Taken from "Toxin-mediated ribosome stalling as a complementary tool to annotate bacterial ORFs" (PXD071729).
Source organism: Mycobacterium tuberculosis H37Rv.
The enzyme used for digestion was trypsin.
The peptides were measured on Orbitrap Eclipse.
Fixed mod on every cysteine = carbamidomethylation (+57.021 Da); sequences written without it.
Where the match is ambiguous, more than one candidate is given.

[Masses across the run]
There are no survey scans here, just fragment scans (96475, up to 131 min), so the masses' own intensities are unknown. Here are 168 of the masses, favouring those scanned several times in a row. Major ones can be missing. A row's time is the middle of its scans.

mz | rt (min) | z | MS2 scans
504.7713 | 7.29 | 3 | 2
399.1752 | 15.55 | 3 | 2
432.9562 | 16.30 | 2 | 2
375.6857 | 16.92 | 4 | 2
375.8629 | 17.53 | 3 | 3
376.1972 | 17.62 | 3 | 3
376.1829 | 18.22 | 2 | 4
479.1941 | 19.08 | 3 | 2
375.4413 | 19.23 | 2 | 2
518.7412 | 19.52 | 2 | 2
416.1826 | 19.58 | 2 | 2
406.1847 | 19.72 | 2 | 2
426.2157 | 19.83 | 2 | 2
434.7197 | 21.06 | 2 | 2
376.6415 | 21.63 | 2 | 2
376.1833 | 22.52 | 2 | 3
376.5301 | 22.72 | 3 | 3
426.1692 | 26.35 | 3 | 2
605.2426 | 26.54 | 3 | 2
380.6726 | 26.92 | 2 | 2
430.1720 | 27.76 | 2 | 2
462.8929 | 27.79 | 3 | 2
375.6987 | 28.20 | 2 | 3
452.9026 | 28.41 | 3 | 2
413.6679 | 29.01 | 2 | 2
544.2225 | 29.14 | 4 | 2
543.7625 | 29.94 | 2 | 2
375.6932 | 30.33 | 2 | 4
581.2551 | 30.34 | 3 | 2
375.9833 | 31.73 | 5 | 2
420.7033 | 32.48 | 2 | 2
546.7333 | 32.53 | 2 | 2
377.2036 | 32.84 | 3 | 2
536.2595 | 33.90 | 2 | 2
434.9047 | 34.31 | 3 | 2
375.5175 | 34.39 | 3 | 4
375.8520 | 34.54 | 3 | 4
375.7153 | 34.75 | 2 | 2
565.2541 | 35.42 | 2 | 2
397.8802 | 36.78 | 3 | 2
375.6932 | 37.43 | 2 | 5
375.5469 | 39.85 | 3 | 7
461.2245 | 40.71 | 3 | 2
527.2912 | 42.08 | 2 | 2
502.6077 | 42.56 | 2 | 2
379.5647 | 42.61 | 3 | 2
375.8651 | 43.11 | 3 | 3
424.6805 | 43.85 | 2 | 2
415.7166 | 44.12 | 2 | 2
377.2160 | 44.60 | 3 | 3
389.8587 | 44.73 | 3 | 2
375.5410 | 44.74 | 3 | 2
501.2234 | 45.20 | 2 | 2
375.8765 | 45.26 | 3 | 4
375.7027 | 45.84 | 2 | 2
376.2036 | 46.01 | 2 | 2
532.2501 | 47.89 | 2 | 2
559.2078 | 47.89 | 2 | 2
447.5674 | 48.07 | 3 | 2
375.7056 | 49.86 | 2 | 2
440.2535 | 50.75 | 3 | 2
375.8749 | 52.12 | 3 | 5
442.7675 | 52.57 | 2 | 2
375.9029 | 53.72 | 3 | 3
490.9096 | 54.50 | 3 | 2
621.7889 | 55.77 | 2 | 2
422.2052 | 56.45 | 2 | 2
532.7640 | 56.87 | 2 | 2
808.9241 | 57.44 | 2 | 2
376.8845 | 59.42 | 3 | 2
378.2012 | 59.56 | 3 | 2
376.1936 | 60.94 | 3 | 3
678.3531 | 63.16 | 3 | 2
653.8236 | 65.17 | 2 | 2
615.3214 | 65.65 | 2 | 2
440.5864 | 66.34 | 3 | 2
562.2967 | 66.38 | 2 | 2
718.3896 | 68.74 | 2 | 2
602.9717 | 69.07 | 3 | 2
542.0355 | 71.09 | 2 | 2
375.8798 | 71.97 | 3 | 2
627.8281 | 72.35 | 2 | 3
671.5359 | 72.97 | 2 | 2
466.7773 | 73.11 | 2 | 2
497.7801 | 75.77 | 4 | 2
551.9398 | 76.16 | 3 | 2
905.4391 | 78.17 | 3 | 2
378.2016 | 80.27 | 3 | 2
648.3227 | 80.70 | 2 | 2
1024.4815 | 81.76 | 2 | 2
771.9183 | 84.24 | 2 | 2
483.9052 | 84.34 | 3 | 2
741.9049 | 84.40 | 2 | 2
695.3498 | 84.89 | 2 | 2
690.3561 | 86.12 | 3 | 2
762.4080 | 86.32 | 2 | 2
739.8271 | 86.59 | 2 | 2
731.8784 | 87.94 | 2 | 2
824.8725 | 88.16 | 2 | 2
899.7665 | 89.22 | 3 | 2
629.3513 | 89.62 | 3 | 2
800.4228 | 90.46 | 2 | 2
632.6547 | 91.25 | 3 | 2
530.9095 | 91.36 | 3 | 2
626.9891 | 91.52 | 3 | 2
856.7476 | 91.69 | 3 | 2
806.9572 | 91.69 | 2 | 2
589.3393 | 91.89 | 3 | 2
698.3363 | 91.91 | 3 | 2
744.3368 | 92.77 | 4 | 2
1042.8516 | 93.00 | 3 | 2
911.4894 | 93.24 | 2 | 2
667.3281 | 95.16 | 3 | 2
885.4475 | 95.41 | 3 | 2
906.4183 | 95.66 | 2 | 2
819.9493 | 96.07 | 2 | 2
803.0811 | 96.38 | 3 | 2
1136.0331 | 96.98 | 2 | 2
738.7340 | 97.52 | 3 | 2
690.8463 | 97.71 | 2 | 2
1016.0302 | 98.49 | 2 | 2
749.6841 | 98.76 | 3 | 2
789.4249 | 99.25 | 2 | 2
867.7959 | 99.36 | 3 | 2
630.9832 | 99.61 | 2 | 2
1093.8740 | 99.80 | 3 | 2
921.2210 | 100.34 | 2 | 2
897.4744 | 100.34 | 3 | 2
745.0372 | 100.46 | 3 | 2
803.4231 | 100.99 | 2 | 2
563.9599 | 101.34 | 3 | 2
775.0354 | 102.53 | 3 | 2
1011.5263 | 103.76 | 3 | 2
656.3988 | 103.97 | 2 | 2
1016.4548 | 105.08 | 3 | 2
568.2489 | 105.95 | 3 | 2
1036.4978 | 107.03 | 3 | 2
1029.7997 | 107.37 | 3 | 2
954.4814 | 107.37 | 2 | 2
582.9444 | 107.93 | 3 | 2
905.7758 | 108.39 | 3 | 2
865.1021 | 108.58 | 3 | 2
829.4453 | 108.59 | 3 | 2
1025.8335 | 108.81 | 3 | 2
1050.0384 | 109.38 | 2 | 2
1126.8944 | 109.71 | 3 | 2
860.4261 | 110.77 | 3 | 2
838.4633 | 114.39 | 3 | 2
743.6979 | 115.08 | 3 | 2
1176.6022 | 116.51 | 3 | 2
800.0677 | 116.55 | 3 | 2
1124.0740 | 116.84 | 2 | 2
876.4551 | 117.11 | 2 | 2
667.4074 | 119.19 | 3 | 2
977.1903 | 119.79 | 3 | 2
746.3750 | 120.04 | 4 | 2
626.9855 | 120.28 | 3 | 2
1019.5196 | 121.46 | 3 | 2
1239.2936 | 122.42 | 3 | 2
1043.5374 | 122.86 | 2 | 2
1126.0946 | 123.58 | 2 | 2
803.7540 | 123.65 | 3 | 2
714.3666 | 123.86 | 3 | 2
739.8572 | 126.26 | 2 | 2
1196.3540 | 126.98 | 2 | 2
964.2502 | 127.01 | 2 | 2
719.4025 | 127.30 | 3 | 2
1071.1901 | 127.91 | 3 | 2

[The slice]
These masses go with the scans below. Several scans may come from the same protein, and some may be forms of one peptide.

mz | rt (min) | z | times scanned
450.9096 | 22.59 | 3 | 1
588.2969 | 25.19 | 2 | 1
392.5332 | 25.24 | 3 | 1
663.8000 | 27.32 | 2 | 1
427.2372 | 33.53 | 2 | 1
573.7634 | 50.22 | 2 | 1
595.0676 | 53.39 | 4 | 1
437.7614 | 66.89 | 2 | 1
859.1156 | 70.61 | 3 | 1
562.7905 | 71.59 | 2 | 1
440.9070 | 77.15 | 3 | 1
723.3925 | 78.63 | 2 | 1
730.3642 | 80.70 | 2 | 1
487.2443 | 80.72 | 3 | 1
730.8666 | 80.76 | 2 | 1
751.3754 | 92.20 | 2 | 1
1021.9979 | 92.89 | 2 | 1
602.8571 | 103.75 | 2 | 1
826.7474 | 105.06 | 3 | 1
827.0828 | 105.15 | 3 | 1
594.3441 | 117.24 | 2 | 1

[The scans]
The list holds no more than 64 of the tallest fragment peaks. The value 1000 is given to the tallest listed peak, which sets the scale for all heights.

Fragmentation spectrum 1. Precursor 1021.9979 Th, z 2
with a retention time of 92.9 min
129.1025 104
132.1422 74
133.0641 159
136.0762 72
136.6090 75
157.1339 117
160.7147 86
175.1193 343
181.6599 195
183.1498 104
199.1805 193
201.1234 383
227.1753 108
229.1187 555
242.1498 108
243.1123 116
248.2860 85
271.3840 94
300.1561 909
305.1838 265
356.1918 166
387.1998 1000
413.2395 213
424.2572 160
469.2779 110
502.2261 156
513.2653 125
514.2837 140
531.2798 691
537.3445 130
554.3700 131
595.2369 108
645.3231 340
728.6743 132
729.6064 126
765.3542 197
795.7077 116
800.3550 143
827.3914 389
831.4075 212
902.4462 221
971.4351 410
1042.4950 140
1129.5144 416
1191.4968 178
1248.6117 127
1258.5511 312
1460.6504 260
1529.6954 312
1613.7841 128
Fragment matches: 305.1838 is y3 +TGK, 531.2798 is y5 +PE, 645.3231 is y6 +N, 831.4075 is y7 +W, 902.4462 is y8 +A, 1191.4968 is y10 +CE, 1529.6954 is y13 +PIQ, 765.3542 is y13++, 229.1187 is b2 +DL, 300.1561 is b3 +A, 413.2395 is b4 +I, 514.2837 is b5 +T, 129.1025 is y1-H2O, 513.2653 is y5-H2O, 201.1234 is a2, 242.1498 is internal IQ
Match: DLAITPIQCEAWNPETGK
Posterior probability: 0.99
Runners-up: n/a
Source protein: Conserved protein (Rv0822c, I6WZI4)

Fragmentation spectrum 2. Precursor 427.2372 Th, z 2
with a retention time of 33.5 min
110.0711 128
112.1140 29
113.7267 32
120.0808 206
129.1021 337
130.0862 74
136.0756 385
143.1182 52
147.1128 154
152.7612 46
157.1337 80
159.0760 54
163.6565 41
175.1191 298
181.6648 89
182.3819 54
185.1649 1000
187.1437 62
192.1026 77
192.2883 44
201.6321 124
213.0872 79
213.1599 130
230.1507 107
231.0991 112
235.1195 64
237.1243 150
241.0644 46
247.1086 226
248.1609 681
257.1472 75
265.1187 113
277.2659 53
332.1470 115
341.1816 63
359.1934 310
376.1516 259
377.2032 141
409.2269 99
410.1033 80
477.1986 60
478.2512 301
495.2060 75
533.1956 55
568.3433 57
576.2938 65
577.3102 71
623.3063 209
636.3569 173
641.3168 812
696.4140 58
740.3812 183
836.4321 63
Fragment matches: 147.1128 is y1 +K, 248.1609 is y2 +T, 377.2032 is y3 +E, 478.2512 is y4 +T, 641.3168 is y5 +Y, 740.3812 is y6 +V, 213.1599 is b2 +LV, 129.1021 is y1-H2O, 130.0862 is y1-NH3, 230.1507 is y2-H2O, 359.1934 is y3-H2O, 623.3063 is y5-H2O, 185.1649 is a2, 213.0872 is internal TE-H2O, 231.0991 is internal TE, 237.1243 is internal YT-CO, 247.1086 is internal YT-H2O, 265.1187 is internal YT, 332.1470 is internal TET, 495.2060 is internal YTET, 136.0756 is Y immonium
Match: LVYTETK
Posterior probability: 0.99
Runners-up: n/a
Source protein: Conserved protein (Rv0822c, I6WZI4)

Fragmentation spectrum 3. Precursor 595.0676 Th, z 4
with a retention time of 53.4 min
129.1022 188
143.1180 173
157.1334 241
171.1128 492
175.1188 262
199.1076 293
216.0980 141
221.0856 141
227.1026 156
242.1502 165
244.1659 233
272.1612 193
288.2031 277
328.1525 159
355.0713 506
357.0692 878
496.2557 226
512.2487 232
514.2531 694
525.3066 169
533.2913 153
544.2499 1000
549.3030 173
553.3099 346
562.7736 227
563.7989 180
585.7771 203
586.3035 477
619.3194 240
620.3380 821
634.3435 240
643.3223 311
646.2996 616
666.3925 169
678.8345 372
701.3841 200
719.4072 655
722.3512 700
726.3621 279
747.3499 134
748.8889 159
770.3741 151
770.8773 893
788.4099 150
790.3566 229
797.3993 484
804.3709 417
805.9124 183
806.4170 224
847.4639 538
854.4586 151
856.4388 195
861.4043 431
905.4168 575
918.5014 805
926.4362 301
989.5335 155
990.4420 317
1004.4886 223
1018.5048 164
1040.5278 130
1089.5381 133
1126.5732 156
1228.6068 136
Fragment matches: 244.1659 is y2 +PK, 533.2913 is y5 +TTS, 634.3435 is y6 +T, 989.5335 is y9 +QQV, 1126.5732 is y10 +H, 563.7989 is y10++, 748.8889 is y13++ +EIQ, 805.9124 is y14++ +N, 856.4388 is y15++ +T, 553.3099 is b6, 666.3925 is b7 +L, 129.1022 is y1-H2O, 619.3194 is y11-NH3++, 797.3993 is y14-NH3++, 806.4170 is y14++ iso1
Match: KAPQAGLTNEIQHQQVTTTSPK
Posterior probability: 0.90
Runners-up: n/a
Source protein: Conserved protein (Rv0822c, I6WZI4)
Probably mixed in: TPEAM(+15.99)FSYAR/2 at m/z 594.77, with 175.1188 is y1, 199.1076 is b2, 328.1525 is b3, 496.2557 is y4, 643.3223 is y5, 790.3566 is y6, 990.4420 is y8

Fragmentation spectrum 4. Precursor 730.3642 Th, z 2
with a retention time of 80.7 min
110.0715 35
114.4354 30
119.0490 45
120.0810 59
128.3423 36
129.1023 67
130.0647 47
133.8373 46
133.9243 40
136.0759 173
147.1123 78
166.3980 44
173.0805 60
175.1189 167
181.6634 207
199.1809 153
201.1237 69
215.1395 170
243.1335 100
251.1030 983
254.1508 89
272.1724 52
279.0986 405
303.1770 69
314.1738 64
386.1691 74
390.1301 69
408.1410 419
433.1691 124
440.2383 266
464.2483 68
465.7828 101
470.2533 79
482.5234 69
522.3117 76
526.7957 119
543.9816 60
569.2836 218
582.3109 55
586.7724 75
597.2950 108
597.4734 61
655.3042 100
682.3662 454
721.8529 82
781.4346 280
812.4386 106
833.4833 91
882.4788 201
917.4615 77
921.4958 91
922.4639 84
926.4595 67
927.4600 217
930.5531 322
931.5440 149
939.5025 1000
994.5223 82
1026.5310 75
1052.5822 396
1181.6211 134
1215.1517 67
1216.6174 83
Fragment matches: 175.1189 is y1 +R, 303.1770 is y3 +AG, 440.2383 is y4 +H, 569.2836 is y5 +E, 682.3662 is y6 +L, 781.4346 is y7 +V, 882.4788 is y8 +T, 939.5025 is y9 +G, 470.2533 is y9++, 1052.5822 is y10 +L, 526.7957 is y10++, 1181.6211 is y11 +E, 279.0986 is b2 +DY, 408.1410 is b3 +E, 921.4958 is y9-H2O, 922.4639 is y9-NH3, 582.3109 is y11-H2O++, 390.1301 is b3-H2O, 251.1030 is a2, 721.8529 is precursor-NH3++, 201.1237 is internal TV, 215.1395 is internal EL-CO, 243.1335 is internal EL, 110.0715 is H immonium, 136.0759 is Y immonium
Match: DYELGTVLEHAGR
Posterior probability: 0.99
Runners-up: n/a
Source protein: Conserved protein (Rv0822c, I6WZI4)

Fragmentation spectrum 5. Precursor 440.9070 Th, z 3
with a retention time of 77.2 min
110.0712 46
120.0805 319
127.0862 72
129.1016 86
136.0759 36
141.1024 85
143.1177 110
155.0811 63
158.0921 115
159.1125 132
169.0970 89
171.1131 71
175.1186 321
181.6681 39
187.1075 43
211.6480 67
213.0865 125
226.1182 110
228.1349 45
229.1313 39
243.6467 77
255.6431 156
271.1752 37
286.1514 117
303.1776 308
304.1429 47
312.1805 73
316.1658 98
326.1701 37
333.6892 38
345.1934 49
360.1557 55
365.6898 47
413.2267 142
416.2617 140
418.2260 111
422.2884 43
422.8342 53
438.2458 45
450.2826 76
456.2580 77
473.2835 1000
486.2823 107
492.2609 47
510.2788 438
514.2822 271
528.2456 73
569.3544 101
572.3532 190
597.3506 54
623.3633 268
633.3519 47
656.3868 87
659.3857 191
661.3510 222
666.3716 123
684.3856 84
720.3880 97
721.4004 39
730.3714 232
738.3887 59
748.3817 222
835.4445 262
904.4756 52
Fragment matches: 175.1186 is y1 +R, 312.1805 is y2 +H, 413.2267 is y3 +T, 510.2788 is y4 +P, 255.6431 is y4++, 623.3633 is y5 +L, 738.3887 is y6 +D, 835.4445 is y7 +P, 418.2260 is y7++, 171.1131 is b2 +LG, 158.0921 is y1-NH3, 303.1776 is y5-H2O++, 143.1177 is a2, 226.1182 is internal GPA, 316.1658 is internal PAF, 326.1701 is internal PDL, 360.1557 is internal FPD, 528.2456 is internal PAFPD, 110.0712 is H immonium, 120.0805 is F immonium
Match: LGPAFPDLPTHR
Posterior probability: 0.99
Runners-up: n/a
Source protein: Conserved protein (Rv0822c, I6WZI4)
Probably mixed in: M(+15.99)RPLFSVGLGAR/3 at m/z 440.58, with 304.1429 is b2, 416.2617 is y4, 473.2835 is y5, 514.2822 is b4, 572.3532 is y6, 659.3857 is y7, 661.3510 is b5, 748.3817 is b6, 904.4756 is b8

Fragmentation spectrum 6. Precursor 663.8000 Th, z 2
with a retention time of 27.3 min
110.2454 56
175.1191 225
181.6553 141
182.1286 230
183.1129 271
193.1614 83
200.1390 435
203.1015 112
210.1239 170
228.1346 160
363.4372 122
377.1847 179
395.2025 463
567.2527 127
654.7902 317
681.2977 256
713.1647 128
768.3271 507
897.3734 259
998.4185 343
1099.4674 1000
Fragment matches: 175.1191 is y1 +R, 395.2025 is y3 +YG, 567.2527 is y5 +GD, 681.2977 is y6 +N, 768.3271 is y7 +S, 897.3734 is y8 +E, 998.4185 is y9 +T, 1099.4674 is y10 +T, 228.1346 is b2 +QV, 210.1239 is b2-H2O, 200.1390 is a2, 654.7902 is precursor-H2O++, 203.1015 is internal TT
Match: QVTTESNGDYGR
Posterior probability: 0.99
Runners-up: n/a
Source protein: Conserved protein (Rv0822c, I6WZI4)

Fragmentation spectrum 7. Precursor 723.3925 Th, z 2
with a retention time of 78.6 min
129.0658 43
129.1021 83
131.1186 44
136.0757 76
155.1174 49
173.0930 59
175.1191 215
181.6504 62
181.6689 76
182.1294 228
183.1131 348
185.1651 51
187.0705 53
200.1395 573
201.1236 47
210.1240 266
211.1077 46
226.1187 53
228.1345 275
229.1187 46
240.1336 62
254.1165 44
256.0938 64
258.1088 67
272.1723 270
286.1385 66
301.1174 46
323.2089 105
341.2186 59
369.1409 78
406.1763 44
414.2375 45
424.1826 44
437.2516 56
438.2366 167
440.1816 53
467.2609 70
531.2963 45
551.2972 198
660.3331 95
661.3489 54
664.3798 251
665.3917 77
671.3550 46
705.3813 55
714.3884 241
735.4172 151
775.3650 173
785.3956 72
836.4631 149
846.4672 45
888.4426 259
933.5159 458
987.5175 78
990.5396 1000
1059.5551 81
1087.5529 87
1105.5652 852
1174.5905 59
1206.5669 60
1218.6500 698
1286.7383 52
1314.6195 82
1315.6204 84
Fragment matches: 175.1191 is y1 +R, 437.2516 is y3 +YV, 551.2972 is y4 +N, 664.3798 is y5 +L, 735.4172 is y6 +A, 836.4631 is y7 +T, 933.5159 is y8 +P, 467.2609 is y8++, 990.5396 is y9 +G, 1105.5652 is y10 +D, 1218.6500 is y11 +I, 228.1345 is b2 +QV, 341.2186 is b3 +I, 1087.5529 is y10-H2O, 210.1240 is b2-H2O, 211.1077 is b2-NH3, 323.2089 is b3-H2O, 438.2366 is b4-H2O, 200.1395 is a2, 714.3884 is precursor-H2O++, 173.0930 is internal TA, 201.1236 is internal ID-CO, 229.1187 is internal ID, 286.1385 is internal IDG, 660.3331 is internal PTALNY, 136.0757 is Y immonium
Match: QVIDGPTALNYVR
Posterior probability: 0.99
Runners-up: n/a
Source protein: Conserved protein (Rv0822c, I6WZI4)

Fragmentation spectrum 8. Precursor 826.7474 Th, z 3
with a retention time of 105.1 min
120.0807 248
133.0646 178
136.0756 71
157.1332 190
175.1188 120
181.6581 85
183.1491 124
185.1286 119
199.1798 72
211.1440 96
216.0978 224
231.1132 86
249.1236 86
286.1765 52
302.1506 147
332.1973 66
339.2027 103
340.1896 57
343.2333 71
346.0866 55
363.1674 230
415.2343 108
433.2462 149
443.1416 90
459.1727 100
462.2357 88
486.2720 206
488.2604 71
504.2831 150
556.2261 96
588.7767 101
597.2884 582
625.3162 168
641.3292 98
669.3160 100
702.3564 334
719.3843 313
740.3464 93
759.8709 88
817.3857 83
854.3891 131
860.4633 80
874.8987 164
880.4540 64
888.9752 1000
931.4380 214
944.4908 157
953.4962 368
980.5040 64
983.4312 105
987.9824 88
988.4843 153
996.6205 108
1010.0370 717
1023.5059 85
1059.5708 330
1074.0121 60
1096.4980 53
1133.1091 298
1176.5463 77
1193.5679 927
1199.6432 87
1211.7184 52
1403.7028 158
Fragment matches: 175.1188 is y1 +R, 488.2604 is y4 +NAQ, 625.3162 is y5 +H, 740.3464 is y6 +D, 854.3891 is y7 +N, 983.4312 is y8 +E, 1193.5679 is y10 +PL, 597.2884 is y10++, 1403.7028 is y12 +PL, 702.3564 is y12++, 759.8709 is y13++ +D, 817.3857 is y14++ +D, 874.8987 is y15++ +D, 931.4380 is y16++ +I, 987.9824 is y17++ +I, 1023.5059 is y18++ +A, 185.1286 is b2 +AL, 332.1973 is b3 +F, 433.2462 is b4 +T, 504.2831 is b5 +A, 1176.5463 is y10-NH3, 588.7767 is y10-NH3++, 415.2343 is b4-H2O, 486.2720 is b5-H2O, 157.1332 is a2, 183.1491 is internal PL-CO, 211.1440 is internal PL, 231.1132 is internal FT-H2O, 249.1236 is internal FT, 286.1765 is internal TAI, 340.1896 is internal PLE, 346.0866 is internal DDD, 443.1416 is internal DDDP, 459.1727 is internal IDDD, 120.0807 is F immonium, 988.4843 is y17++ iso1
Match: ALFTAIIDDDPLPLENDHNAQR
Posterior probability: 0.99
Runners-up: n/a
Source protein: Conserved protein (Rv0822c, I6WZI4)

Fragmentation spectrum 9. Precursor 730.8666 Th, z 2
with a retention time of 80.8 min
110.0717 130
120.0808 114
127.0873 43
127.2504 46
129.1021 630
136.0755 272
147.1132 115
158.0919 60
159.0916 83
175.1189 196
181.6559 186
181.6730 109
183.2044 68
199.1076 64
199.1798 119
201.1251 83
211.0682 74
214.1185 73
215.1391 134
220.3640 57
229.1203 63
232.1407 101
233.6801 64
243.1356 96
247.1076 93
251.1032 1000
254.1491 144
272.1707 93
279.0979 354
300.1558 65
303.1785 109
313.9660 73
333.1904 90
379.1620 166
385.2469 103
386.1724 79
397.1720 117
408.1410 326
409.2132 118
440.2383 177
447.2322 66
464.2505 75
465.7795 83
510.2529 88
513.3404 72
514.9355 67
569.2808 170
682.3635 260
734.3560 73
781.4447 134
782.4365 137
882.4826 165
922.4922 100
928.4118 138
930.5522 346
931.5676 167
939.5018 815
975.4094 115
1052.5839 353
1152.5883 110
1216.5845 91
Fragment matches: 175.1189 is y1 +R, 232.1407 is y2 +G, 303.1785 is y3 +A, 440.2383 is y4 +H, 569.2808 is y5 +E, 682.3635 is y6 +L, 882.4826 is y8 +TV, 939.5018 is y9 +G, 1052.5839 is y10 +L, 279.0979 is b2 +DY, 408.1410 is b3 +E, 158.0919 is y1-NH3, 251.1032 is a2, 201.1251 is internal TV, 215.1391 is internal EL-CO, 243.1356 is internal EL, 300.1558 is internal ELG, 110.0717 is H immonium, 136.0755 is Y immonium
Match: DYELGTVLEHAGR picked at isotope +1
Posterior probability: 0.99
Runners-up: n/a
Source protein: Conserved protein (Rv0822c, I6WZI4)

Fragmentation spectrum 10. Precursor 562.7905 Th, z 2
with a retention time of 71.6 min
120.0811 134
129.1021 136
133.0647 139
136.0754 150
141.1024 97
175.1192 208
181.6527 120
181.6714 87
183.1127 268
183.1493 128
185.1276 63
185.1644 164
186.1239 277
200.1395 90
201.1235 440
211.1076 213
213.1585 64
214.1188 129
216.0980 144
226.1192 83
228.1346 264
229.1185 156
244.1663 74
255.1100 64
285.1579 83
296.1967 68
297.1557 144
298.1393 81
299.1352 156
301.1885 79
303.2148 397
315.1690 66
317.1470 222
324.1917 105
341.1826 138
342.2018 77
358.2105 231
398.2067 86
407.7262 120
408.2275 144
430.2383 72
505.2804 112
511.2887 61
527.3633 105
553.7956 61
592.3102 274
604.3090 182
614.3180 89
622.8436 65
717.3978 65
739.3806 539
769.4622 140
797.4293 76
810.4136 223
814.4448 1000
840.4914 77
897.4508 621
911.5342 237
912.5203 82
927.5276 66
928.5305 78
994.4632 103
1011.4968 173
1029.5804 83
Fragment matches: 244.1663 is y2 +PK, 301.1885 is y3 +G, 358.2105 is y4 +G, 505.2804 is y5 +F, 592.3102 is y6 +S, 739.3806 is y7 +F, 810.4136 is y8 +A, 897.4508 is y9 +S, 1011.4968 is y10 +N, 228.1346 is b2 +LN, 315.1690 is b3 +S, 129.1021 is y1-H2O, 341.1826 is y4-NH3, 994.4632 is y10-NH3, 211.1076 is b2-NH3, 297.1557 is b3-H2O, 298.1393 is b3-NH3, 200.1395 is a2, 553.7956 is precursor-H2O++, 120.0811 is F immonium
Match: LNSAFSFGGPK
Posterior probability: 0.99
Runners-up: n/a
Source protein: Conserved protein (Rv0822c, I6WZI4)
Probably mixed in: EVIVTNTLPIGEDKR/3 at m/z 561.98, with 175.1192 is y1, 229.1185 is b2, 303.2148 is y2, 342.2018 is b3, 604.3090 is y5, 814.4448 is y7, 927.5276 is y8

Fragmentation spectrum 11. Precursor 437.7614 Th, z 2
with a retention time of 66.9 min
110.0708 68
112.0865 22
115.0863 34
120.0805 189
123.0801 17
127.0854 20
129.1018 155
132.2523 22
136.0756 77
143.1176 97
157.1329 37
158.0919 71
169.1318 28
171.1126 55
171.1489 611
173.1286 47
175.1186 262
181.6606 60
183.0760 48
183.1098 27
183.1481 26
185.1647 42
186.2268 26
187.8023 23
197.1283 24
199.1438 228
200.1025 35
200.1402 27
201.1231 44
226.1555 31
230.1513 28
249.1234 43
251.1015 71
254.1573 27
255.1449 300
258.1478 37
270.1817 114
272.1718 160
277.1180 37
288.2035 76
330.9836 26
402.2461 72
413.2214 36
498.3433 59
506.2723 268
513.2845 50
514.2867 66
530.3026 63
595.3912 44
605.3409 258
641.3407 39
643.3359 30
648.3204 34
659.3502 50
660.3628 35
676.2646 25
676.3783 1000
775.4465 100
Fragment matches: 175.1186 is y1 +R, 272.1718 is y2 +P, 506.2723 is y4 +SF, 605.3409 is y5 +V, 676.3783 is y6 +A, 775.4465 is y7 +V, 199.1438 is b2 +VV, 270.1817 is b3 +A, 158.0919 is y1-NH3, 255.1449 is y2-NH3, 659.3502 is y6-NH3, 171.1489 is a2, 143.1176 is internal VA-CO, 171.1126 is internal VA, 112.0865 is R-NH3 immonium, 120.0805 is F immonium
Match: VVAVSFPR
Posterior probability: 0.99
Runners-up: n/a
Source protein: Conserved protein (Rv0822c, I6WZI4)

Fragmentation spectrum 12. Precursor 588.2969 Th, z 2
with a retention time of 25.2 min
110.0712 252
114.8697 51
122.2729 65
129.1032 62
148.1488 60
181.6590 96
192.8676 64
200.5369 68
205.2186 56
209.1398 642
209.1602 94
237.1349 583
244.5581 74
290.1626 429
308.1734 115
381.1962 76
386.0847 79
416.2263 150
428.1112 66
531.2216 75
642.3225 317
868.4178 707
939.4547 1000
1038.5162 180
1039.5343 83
Fragment matches: 416.2263 is y4, 642.3225 is y6 +PE, 868.4178 is y8 +PE, 939.4547 is y9 +A, 1038.5162 is y10 +V, 237.1349 is b2 +HV, 308.1734 is b3 +A, 290.1626 is b3-H2O, 209.1398 is a2, 110.0712 is H immonium
Match: HVAPEPEPSGR
Posterior probability: 0.99
Runners-up: n/a
Source protein: Conserved protein (Rv0822c, I6WZI4)

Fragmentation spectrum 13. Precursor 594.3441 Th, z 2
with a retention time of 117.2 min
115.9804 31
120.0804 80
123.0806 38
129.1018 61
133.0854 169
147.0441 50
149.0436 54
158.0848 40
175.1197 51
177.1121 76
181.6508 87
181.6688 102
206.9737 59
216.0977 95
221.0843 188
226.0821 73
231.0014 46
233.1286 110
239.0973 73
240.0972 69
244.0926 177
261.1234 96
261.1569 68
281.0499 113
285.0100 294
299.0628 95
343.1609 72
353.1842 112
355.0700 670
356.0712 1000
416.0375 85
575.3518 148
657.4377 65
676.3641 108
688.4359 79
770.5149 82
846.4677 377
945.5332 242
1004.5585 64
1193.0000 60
Fragment matches: 175.1197 is y1 +R, 575.3518 is y5, 688.4359 is y6 +L, 240.0972 is b2 +(-17.03)-QQ, 353.1842 is b3 +L, 120.0804 is F immonium
Match: (-17.03)-QQLFLSSLLR
Posterior probability: 0.90
Runners-up: n/a
Source protein: Conserved protein (Rv0822c, I6WZI4)

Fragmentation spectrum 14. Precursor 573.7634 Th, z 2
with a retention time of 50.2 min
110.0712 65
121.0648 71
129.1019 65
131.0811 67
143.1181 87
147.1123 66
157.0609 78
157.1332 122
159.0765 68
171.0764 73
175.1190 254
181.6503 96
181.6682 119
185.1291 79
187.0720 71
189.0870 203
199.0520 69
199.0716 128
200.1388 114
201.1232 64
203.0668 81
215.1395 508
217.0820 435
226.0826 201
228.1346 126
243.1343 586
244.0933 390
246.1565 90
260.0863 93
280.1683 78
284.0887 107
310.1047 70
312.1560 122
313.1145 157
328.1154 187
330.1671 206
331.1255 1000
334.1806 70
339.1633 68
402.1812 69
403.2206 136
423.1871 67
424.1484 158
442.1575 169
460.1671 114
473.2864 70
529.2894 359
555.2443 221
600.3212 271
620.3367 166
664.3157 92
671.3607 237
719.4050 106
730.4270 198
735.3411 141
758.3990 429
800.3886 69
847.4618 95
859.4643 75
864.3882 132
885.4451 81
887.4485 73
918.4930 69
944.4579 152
Fragment matches: 175.1190 is y1 +R, 246.1565 is y2 +A, 529.2894 is y4 +PW, 600.3212 is y5 +A, 671.3607 is y6 +A, 758.3990 is y7 +S, 887.4485 is y8 +E, 944.4579 is y9 +G, 203.0668 is b2 +SD, 260.0863 is b3 +G
Match: SDGESAAPWAR
Posterior probability: 0.99
Runners-up: n/a
Source protein: Conserved protein (Rv0822c, I6WZI4)

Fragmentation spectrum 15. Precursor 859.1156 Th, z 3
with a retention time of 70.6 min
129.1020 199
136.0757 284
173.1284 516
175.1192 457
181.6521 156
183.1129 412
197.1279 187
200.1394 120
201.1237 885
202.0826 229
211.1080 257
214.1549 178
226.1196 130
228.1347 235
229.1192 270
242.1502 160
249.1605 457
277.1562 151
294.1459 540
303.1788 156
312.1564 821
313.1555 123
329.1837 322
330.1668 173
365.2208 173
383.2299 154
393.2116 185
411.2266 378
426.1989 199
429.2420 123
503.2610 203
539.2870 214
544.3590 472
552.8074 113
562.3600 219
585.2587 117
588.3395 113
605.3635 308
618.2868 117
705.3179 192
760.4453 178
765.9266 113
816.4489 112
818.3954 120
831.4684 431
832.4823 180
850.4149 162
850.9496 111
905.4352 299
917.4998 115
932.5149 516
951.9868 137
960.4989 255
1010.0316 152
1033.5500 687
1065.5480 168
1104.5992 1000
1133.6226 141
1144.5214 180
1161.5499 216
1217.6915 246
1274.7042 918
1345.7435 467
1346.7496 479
Fragment matches: 175.1192 is y1 +R, 544.3590 is y4 +QLK, 760.4453 is y6 +TD, 831.4684 is y7 +A, 932.5149 is y8 +T, 1033.5500 is y9 +T, 1104.5992 is y10 +A, 552.8074 is y10++, 1217.6915 is y11 +L, 1274.7042 is y12 +G, 1345.7435 is y13 +A, 765.9266 is y15++ +GQ, 816.4489 is y16++ +T, 960.4989 is y19++ +SNS, 1010.0316 is y20++ +V, 229.1192 is b2 +EV, 330.1668 is b3 +T, 429.2420 is b4 +V, 200.1394 is y3-NH3++, 850.9496 is y17-H2O++, 951.9868 is y19-NH3++, 1065.5480 is y21-NH3++, 211.1080 is b2-H2O, 312.1564 is b3-H2O, 411.2266 is b4-H2O, 539.2870 is b5-H2O, 201.1237 is a2, 202.0826 is internal SN, 228.1347 is internal VQ, 1346.7496 is y13 iso1
Match: EVTVQVSNSTGQAGLATTATDQLKR
Posterior probability: 0.99
Runners-up: n/a
Source protein: Conserved protein (Rv0822c, I6WZI4)
Probably mixed in: QISNLQQSISDAEQR/2 at m/z 858.93, with 242.1502 is b2, 303.1788 is y2, 329.1837 is b3, 503.2610 is y4, 618.2868 is y5, 705.3179 is y6, 905.4352 is y8, 1161.5499 is y10

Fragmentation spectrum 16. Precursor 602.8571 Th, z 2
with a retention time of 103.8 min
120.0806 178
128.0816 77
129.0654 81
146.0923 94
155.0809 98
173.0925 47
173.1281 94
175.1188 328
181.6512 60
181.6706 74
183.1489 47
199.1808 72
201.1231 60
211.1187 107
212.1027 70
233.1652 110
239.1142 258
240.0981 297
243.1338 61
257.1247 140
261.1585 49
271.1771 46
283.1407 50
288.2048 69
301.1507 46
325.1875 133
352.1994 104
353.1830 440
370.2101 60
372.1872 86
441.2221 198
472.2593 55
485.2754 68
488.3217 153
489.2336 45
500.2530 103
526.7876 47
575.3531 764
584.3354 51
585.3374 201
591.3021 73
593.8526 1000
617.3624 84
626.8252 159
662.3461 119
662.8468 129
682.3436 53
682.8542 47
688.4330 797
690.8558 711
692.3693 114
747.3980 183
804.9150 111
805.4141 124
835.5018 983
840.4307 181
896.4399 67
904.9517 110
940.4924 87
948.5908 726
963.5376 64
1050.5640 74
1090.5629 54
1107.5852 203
Relative to scan 13, the neutral mass is about 17.03 Da heavier. Recurring here: that scan's y1, y5 and y6. Shifted by that mass: scan 13's b2 to 257.1247, b3 to 370.2101.
Fragment matches: 175.1188 is y1 +R, 288.2048 is y2 +L, 488.3217 is y4 +SL, 575.3531 is y5 +S, 688.4330 is y6 +L, 835.5018 is y7 +F, 948.5908 is y8 +L, 257.1247 is b2 +QQ, 370.2101 is b3 +L, 271.1771 is y2-NH3, 239.1142 is b2-H2O, 240.0981 is b2-NH3, 352.1994 is b3-H2O, 353.1830 is b3-NH3, 500.2530 is b4-NH3, 593.8526 is precursor-H2O++, 173.1281 is internal LS-CO, 201.1231 is internal LS, 233.1652 is internal LF-CO, 261.1585 is internal LF, 120.0806 is F immonium
Match: QQLFLSSLLR
Posterior probability: 0.99
Runners-up: n/a
Source protein: Conserved protein (Rv0822c, I6WZI4)
Probably mixed in: ATQALLEADIGAAEQVIRDHER/4 at m/z 602.32, with 173.0925 is b2, 301.1507 is b3, 372.1872 is b4, 441.2221 is y3, 485.2754 is b5

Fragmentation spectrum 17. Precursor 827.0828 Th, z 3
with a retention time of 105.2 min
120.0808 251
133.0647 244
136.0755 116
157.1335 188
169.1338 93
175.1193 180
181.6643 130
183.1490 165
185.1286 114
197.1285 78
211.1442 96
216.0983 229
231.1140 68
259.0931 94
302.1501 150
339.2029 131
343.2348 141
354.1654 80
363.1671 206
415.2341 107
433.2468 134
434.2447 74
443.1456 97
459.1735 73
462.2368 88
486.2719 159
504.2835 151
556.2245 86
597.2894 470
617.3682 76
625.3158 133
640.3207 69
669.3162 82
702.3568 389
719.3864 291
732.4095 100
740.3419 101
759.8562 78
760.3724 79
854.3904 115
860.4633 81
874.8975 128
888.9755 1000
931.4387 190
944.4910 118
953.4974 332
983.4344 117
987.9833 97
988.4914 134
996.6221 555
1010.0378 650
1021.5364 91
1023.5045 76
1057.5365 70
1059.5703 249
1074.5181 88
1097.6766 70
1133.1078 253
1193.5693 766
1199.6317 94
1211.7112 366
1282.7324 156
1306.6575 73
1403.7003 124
Fragment matches: 175.1193 is y1 +R, 625.3158 is y5, 740.3419 is y6 +D, 854.3904 is y7 +N, 983.4344 is y8 +E, 1193.5693 is y10 +PL, 597.2894 is y10++, 1306.6575 is y11 +L, 1403.7003 is y12 +P, 702.3568 is y12++, 874.8975 is y15++ +DDD, 931.4387 is y16++ +I, 987.9833 is y17++ +I, 1023.5045 is y18++ +A, 185.1286 is b2 +AL, 433.2468 is b4 +FT, 504.2835 is b5 +A, 617.3682 is b6 +I, 415.2341 is b4-H2O, 486.2719 is b5-H2O, 1057.5365 is b10-H2O, 157.1335 is a2, 443.1456 is internal DDDP, 459.1735 is internal IDDD, 120.0808 is F immonium, 988.4914 is y17++ iso1
Match: ALFTAIIDDDPLPLENDHNAQR picked at isotope +1
Posterior probability: 0.99
Runners-up: n/a
Source protein: Conserved protein (Rv0822c, I6WZI4)

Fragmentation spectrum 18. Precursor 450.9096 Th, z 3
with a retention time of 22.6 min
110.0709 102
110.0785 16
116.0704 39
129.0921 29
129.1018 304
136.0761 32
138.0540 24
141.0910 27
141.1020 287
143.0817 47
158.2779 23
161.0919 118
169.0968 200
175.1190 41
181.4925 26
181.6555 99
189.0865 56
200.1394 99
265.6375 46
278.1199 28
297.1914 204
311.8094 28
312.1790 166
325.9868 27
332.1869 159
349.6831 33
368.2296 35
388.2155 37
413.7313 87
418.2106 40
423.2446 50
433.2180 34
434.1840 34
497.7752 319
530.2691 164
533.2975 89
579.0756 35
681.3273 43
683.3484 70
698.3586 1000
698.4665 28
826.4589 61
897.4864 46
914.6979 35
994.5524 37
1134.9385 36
Fragment matches: 175.1190 is y1 +R, 433.2180 is y4 +NSG, 530.2691 is y5 +P, 265.6375 is y5++, 698.3586 is y7 +PA, 349.6831 is y7++, 826.4589 is y8 +K, 413.7313 is y8++, 897.4864 is y9 +A, 994.5524 is y10 +P, 497.7752 is y10++, 533.2975 is y11++ +A, 388.2155 is y12+++ +P, 189.0865 is b2 +TS, 681.3273 is y7-NH3, 161.0919 is a2, 141.1020 is internal PA-CO, 169.0968 is internal PA, 200.1394 is internal AK, 297.1914 is internal PAK, 368.2296 is internal APAK
Match: TSPAPAKPAPNSGR
Posterior probability: 0.99
Runners-up: n/a
Source protein: Conserved protein (Rv0822c, I6WZI4)

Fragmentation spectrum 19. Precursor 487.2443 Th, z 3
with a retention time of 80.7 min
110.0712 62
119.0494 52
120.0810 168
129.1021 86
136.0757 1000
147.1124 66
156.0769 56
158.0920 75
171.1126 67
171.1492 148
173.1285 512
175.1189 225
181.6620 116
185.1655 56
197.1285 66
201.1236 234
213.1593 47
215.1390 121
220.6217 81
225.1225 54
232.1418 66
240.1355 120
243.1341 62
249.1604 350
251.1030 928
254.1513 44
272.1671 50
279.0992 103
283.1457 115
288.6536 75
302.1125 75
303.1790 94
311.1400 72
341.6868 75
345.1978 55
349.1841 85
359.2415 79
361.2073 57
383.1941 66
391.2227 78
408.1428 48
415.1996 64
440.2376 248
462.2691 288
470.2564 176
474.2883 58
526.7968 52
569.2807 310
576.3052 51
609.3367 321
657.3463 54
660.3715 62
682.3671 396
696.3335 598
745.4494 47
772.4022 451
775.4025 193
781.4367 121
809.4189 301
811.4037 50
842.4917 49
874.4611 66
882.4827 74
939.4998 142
Same neutral mass as scan 4, in a different charge state and at about the same time. Shared peaks include that scan's y4, y5, y6, y7, y8, y9, y9++ and y10++.
Fragment matches: 175.1189 is y1 +R, 232.1418 is y2 +G, 303.1790 is y3 +A, 440.2376 is y4 +H, 220.6217 is y4++, 569.2807 is y5 +E, 682.3671 is y6 +L, 341.6868 is y6++, 781.4367 is y7 +V, 391.2227 is y7++, 882.4827 is y8 +T, 939.4998 is y9 +G, 470.2564 is y9++, 526.7968 is y10++ +L, 279.0992 is b2 +DY, 408.1428 is b3 +E, 158.0920 is y1-NH3, 251.1030 is a2, 171.1126 is internal LG, 173.1285 is internal TV-CO, 185.1655 is internal VL-CO, 201.1236 is internal TV, 213.1593 is internal VL, 215.1390 is internal EL-CO, 225.1225 is internal EL-H2O, 243.1341 is internal EL, 110.0712 is H immonium, 136.0757 is Y immonium
Match: DYELGTVLEHAGR
Posterior probability: 0.99
Runners-up: n/a
Source protein: Conserved protein (Rv0822c, I6WZI4)

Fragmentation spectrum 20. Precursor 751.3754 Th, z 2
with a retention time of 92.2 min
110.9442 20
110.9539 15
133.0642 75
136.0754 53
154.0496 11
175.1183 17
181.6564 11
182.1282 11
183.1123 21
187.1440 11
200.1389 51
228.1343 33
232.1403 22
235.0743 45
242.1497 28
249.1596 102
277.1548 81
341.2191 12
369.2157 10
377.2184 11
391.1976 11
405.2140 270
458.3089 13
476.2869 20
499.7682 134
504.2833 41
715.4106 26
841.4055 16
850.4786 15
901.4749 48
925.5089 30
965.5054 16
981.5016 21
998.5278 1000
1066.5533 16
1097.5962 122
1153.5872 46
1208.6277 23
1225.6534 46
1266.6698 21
Fragment matches: 175.1183 is y1 +R, 850.4786 is y7, 965.5054 is y8 +D, 1066.5533 is y9 +T, 1153.5872 is y10 +S, 1266.6698 is y11 +I, 235.0743 is b2 +SM(+15.99)
Match: SM(+15.99)ISTDTLFNLSR picked at isotope +1
Posterior probability: 0.90
Runners-up: n/a
Source protein: Conserved protein (Rv0822c, I6WZI4)

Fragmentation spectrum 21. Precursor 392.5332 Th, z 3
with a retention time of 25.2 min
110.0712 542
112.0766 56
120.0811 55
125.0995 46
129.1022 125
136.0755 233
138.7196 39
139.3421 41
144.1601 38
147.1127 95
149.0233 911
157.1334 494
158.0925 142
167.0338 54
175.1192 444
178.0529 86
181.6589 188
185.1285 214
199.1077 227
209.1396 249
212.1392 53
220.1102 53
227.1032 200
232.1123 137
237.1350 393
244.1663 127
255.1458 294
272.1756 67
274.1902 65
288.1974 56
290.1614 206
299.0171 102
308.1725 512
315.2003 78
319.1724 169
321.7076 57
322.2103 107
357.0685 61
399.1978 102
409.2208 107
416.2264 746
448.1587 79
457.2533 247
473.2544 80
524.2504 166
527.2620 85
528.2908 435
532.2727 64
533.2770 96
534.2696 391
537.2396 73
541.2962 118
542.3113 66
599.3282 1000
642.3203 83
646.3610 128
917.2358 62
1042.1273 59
The same neutral mass as scan 12, in a different charge state and at about the same time. Shared peaks include that scan's b2, b3, y4 and y6.
Fragment matches: 175.1192 is y1 +R, 319.1724 is y3 +SG, 416.2264 is y4 +P, 642.3203 is y6 +PE, 237.1350 is b2 +HV, 308.1725 is b3 +A, 534.2696 is b5 +PE, 158.0925 is y1-NH3, 399.1978 is y4-NH3, 527.2620 is y5-H2O, 290.1614 is b3-H2O, 209.1396 is a2, 110.0712 is H immonium
Match: HVAPEPEPSGR
Posterior probability: 0.99
Runners-up: n/a
Source protein: Conserved protein (Rv0822c, I6WZI4)

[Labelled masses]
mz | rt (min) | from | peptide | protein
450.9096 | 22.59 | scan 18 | TSPAPAKPAPNSGR | Conserved protein (I6WZI4)
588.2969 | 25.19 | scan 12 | HVAPEPEPSGR | Conserved protein (I6WZI4)
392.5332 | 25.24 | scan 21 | HVAPEPEPSGR | Conserved protein (I6WZI4)
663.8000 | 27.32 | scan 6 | QVTTESNGDYGR | Conserved protein (I6WZI4)
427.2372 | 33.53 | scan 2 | LVYTETK | Conserved protein (I6WZI4)
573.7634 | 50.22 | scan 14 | SDGESAAPWAR | Conserved protein (I6WZI4)
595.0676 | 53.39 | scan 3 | KAPQAGLTNEIQHQQVTTTSPK | Conserved protein (I6WZI4)
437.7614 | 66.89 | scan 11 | VVAVSFPR | Conserved protein (I6WZI4)
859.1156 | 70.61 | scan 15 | EVTVQVSNSTGQAGLATTATDQLKR | Conserved protein (I6WZI4)
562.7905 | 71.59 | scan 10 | LNSAFSFGGPK | Conserved protein (I6WZI4)
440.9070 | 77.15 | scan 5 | LGPAFPDLPTHR | Conserved protein (I6WZI4)
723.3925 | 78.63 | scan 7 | QVIDGPTALNYVR | Conserved protein (I6WZI4)
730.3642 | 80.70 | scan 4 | DYELGTVLEHAGR | Conserved protein (I6WZI4)
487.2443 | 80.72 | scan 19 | DYELGTVLEHAGR | Conserved protein (I6WZI4)
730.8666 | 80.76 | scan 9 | DYELGTVLEHAGR picked at isotope +1 | Conserved protein (I6WZI4)
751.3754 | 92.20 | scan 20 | SM(+15.99)ISTDTLFNLSR picked at isotope +1 | Conserved protein (I6WZI4)
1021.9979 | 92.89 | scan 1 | DLAITPIQCEAWNPETGK | Conserved protein (I6WZI4)
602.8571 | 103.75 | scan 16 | QQLFLSSLLR | Conserved protein (I6WZI4)
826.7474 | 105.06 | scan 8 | ALFTAIIDDDPLPLENDHNAQR | Conserved protein (I6WZI4)
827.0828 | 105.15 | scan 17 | ALFTAIIDDDPLPLENDHNAQR picked at isotope +1 | Conserved protein (I6WZI4)
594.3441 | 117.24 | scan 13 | (-17.03)-QQLFLSSLLR | Conserved protein (I6WZI4)

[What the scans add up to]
- Scans 1, 2, 3, 4, 5, 6, 7, 8, 9, 10, 11, 12, 13, 14, 15, 16, 17, 18, 19, 20 and 21: 16 peptides of Conserved protein (Rv0822c, I6WZI4). These scans cover residues 2-12, 62-84, 153-166, 270-295, 311-328, 373-398, 401-412, 416-438, 500-521 and 535-581 of its 684 residues.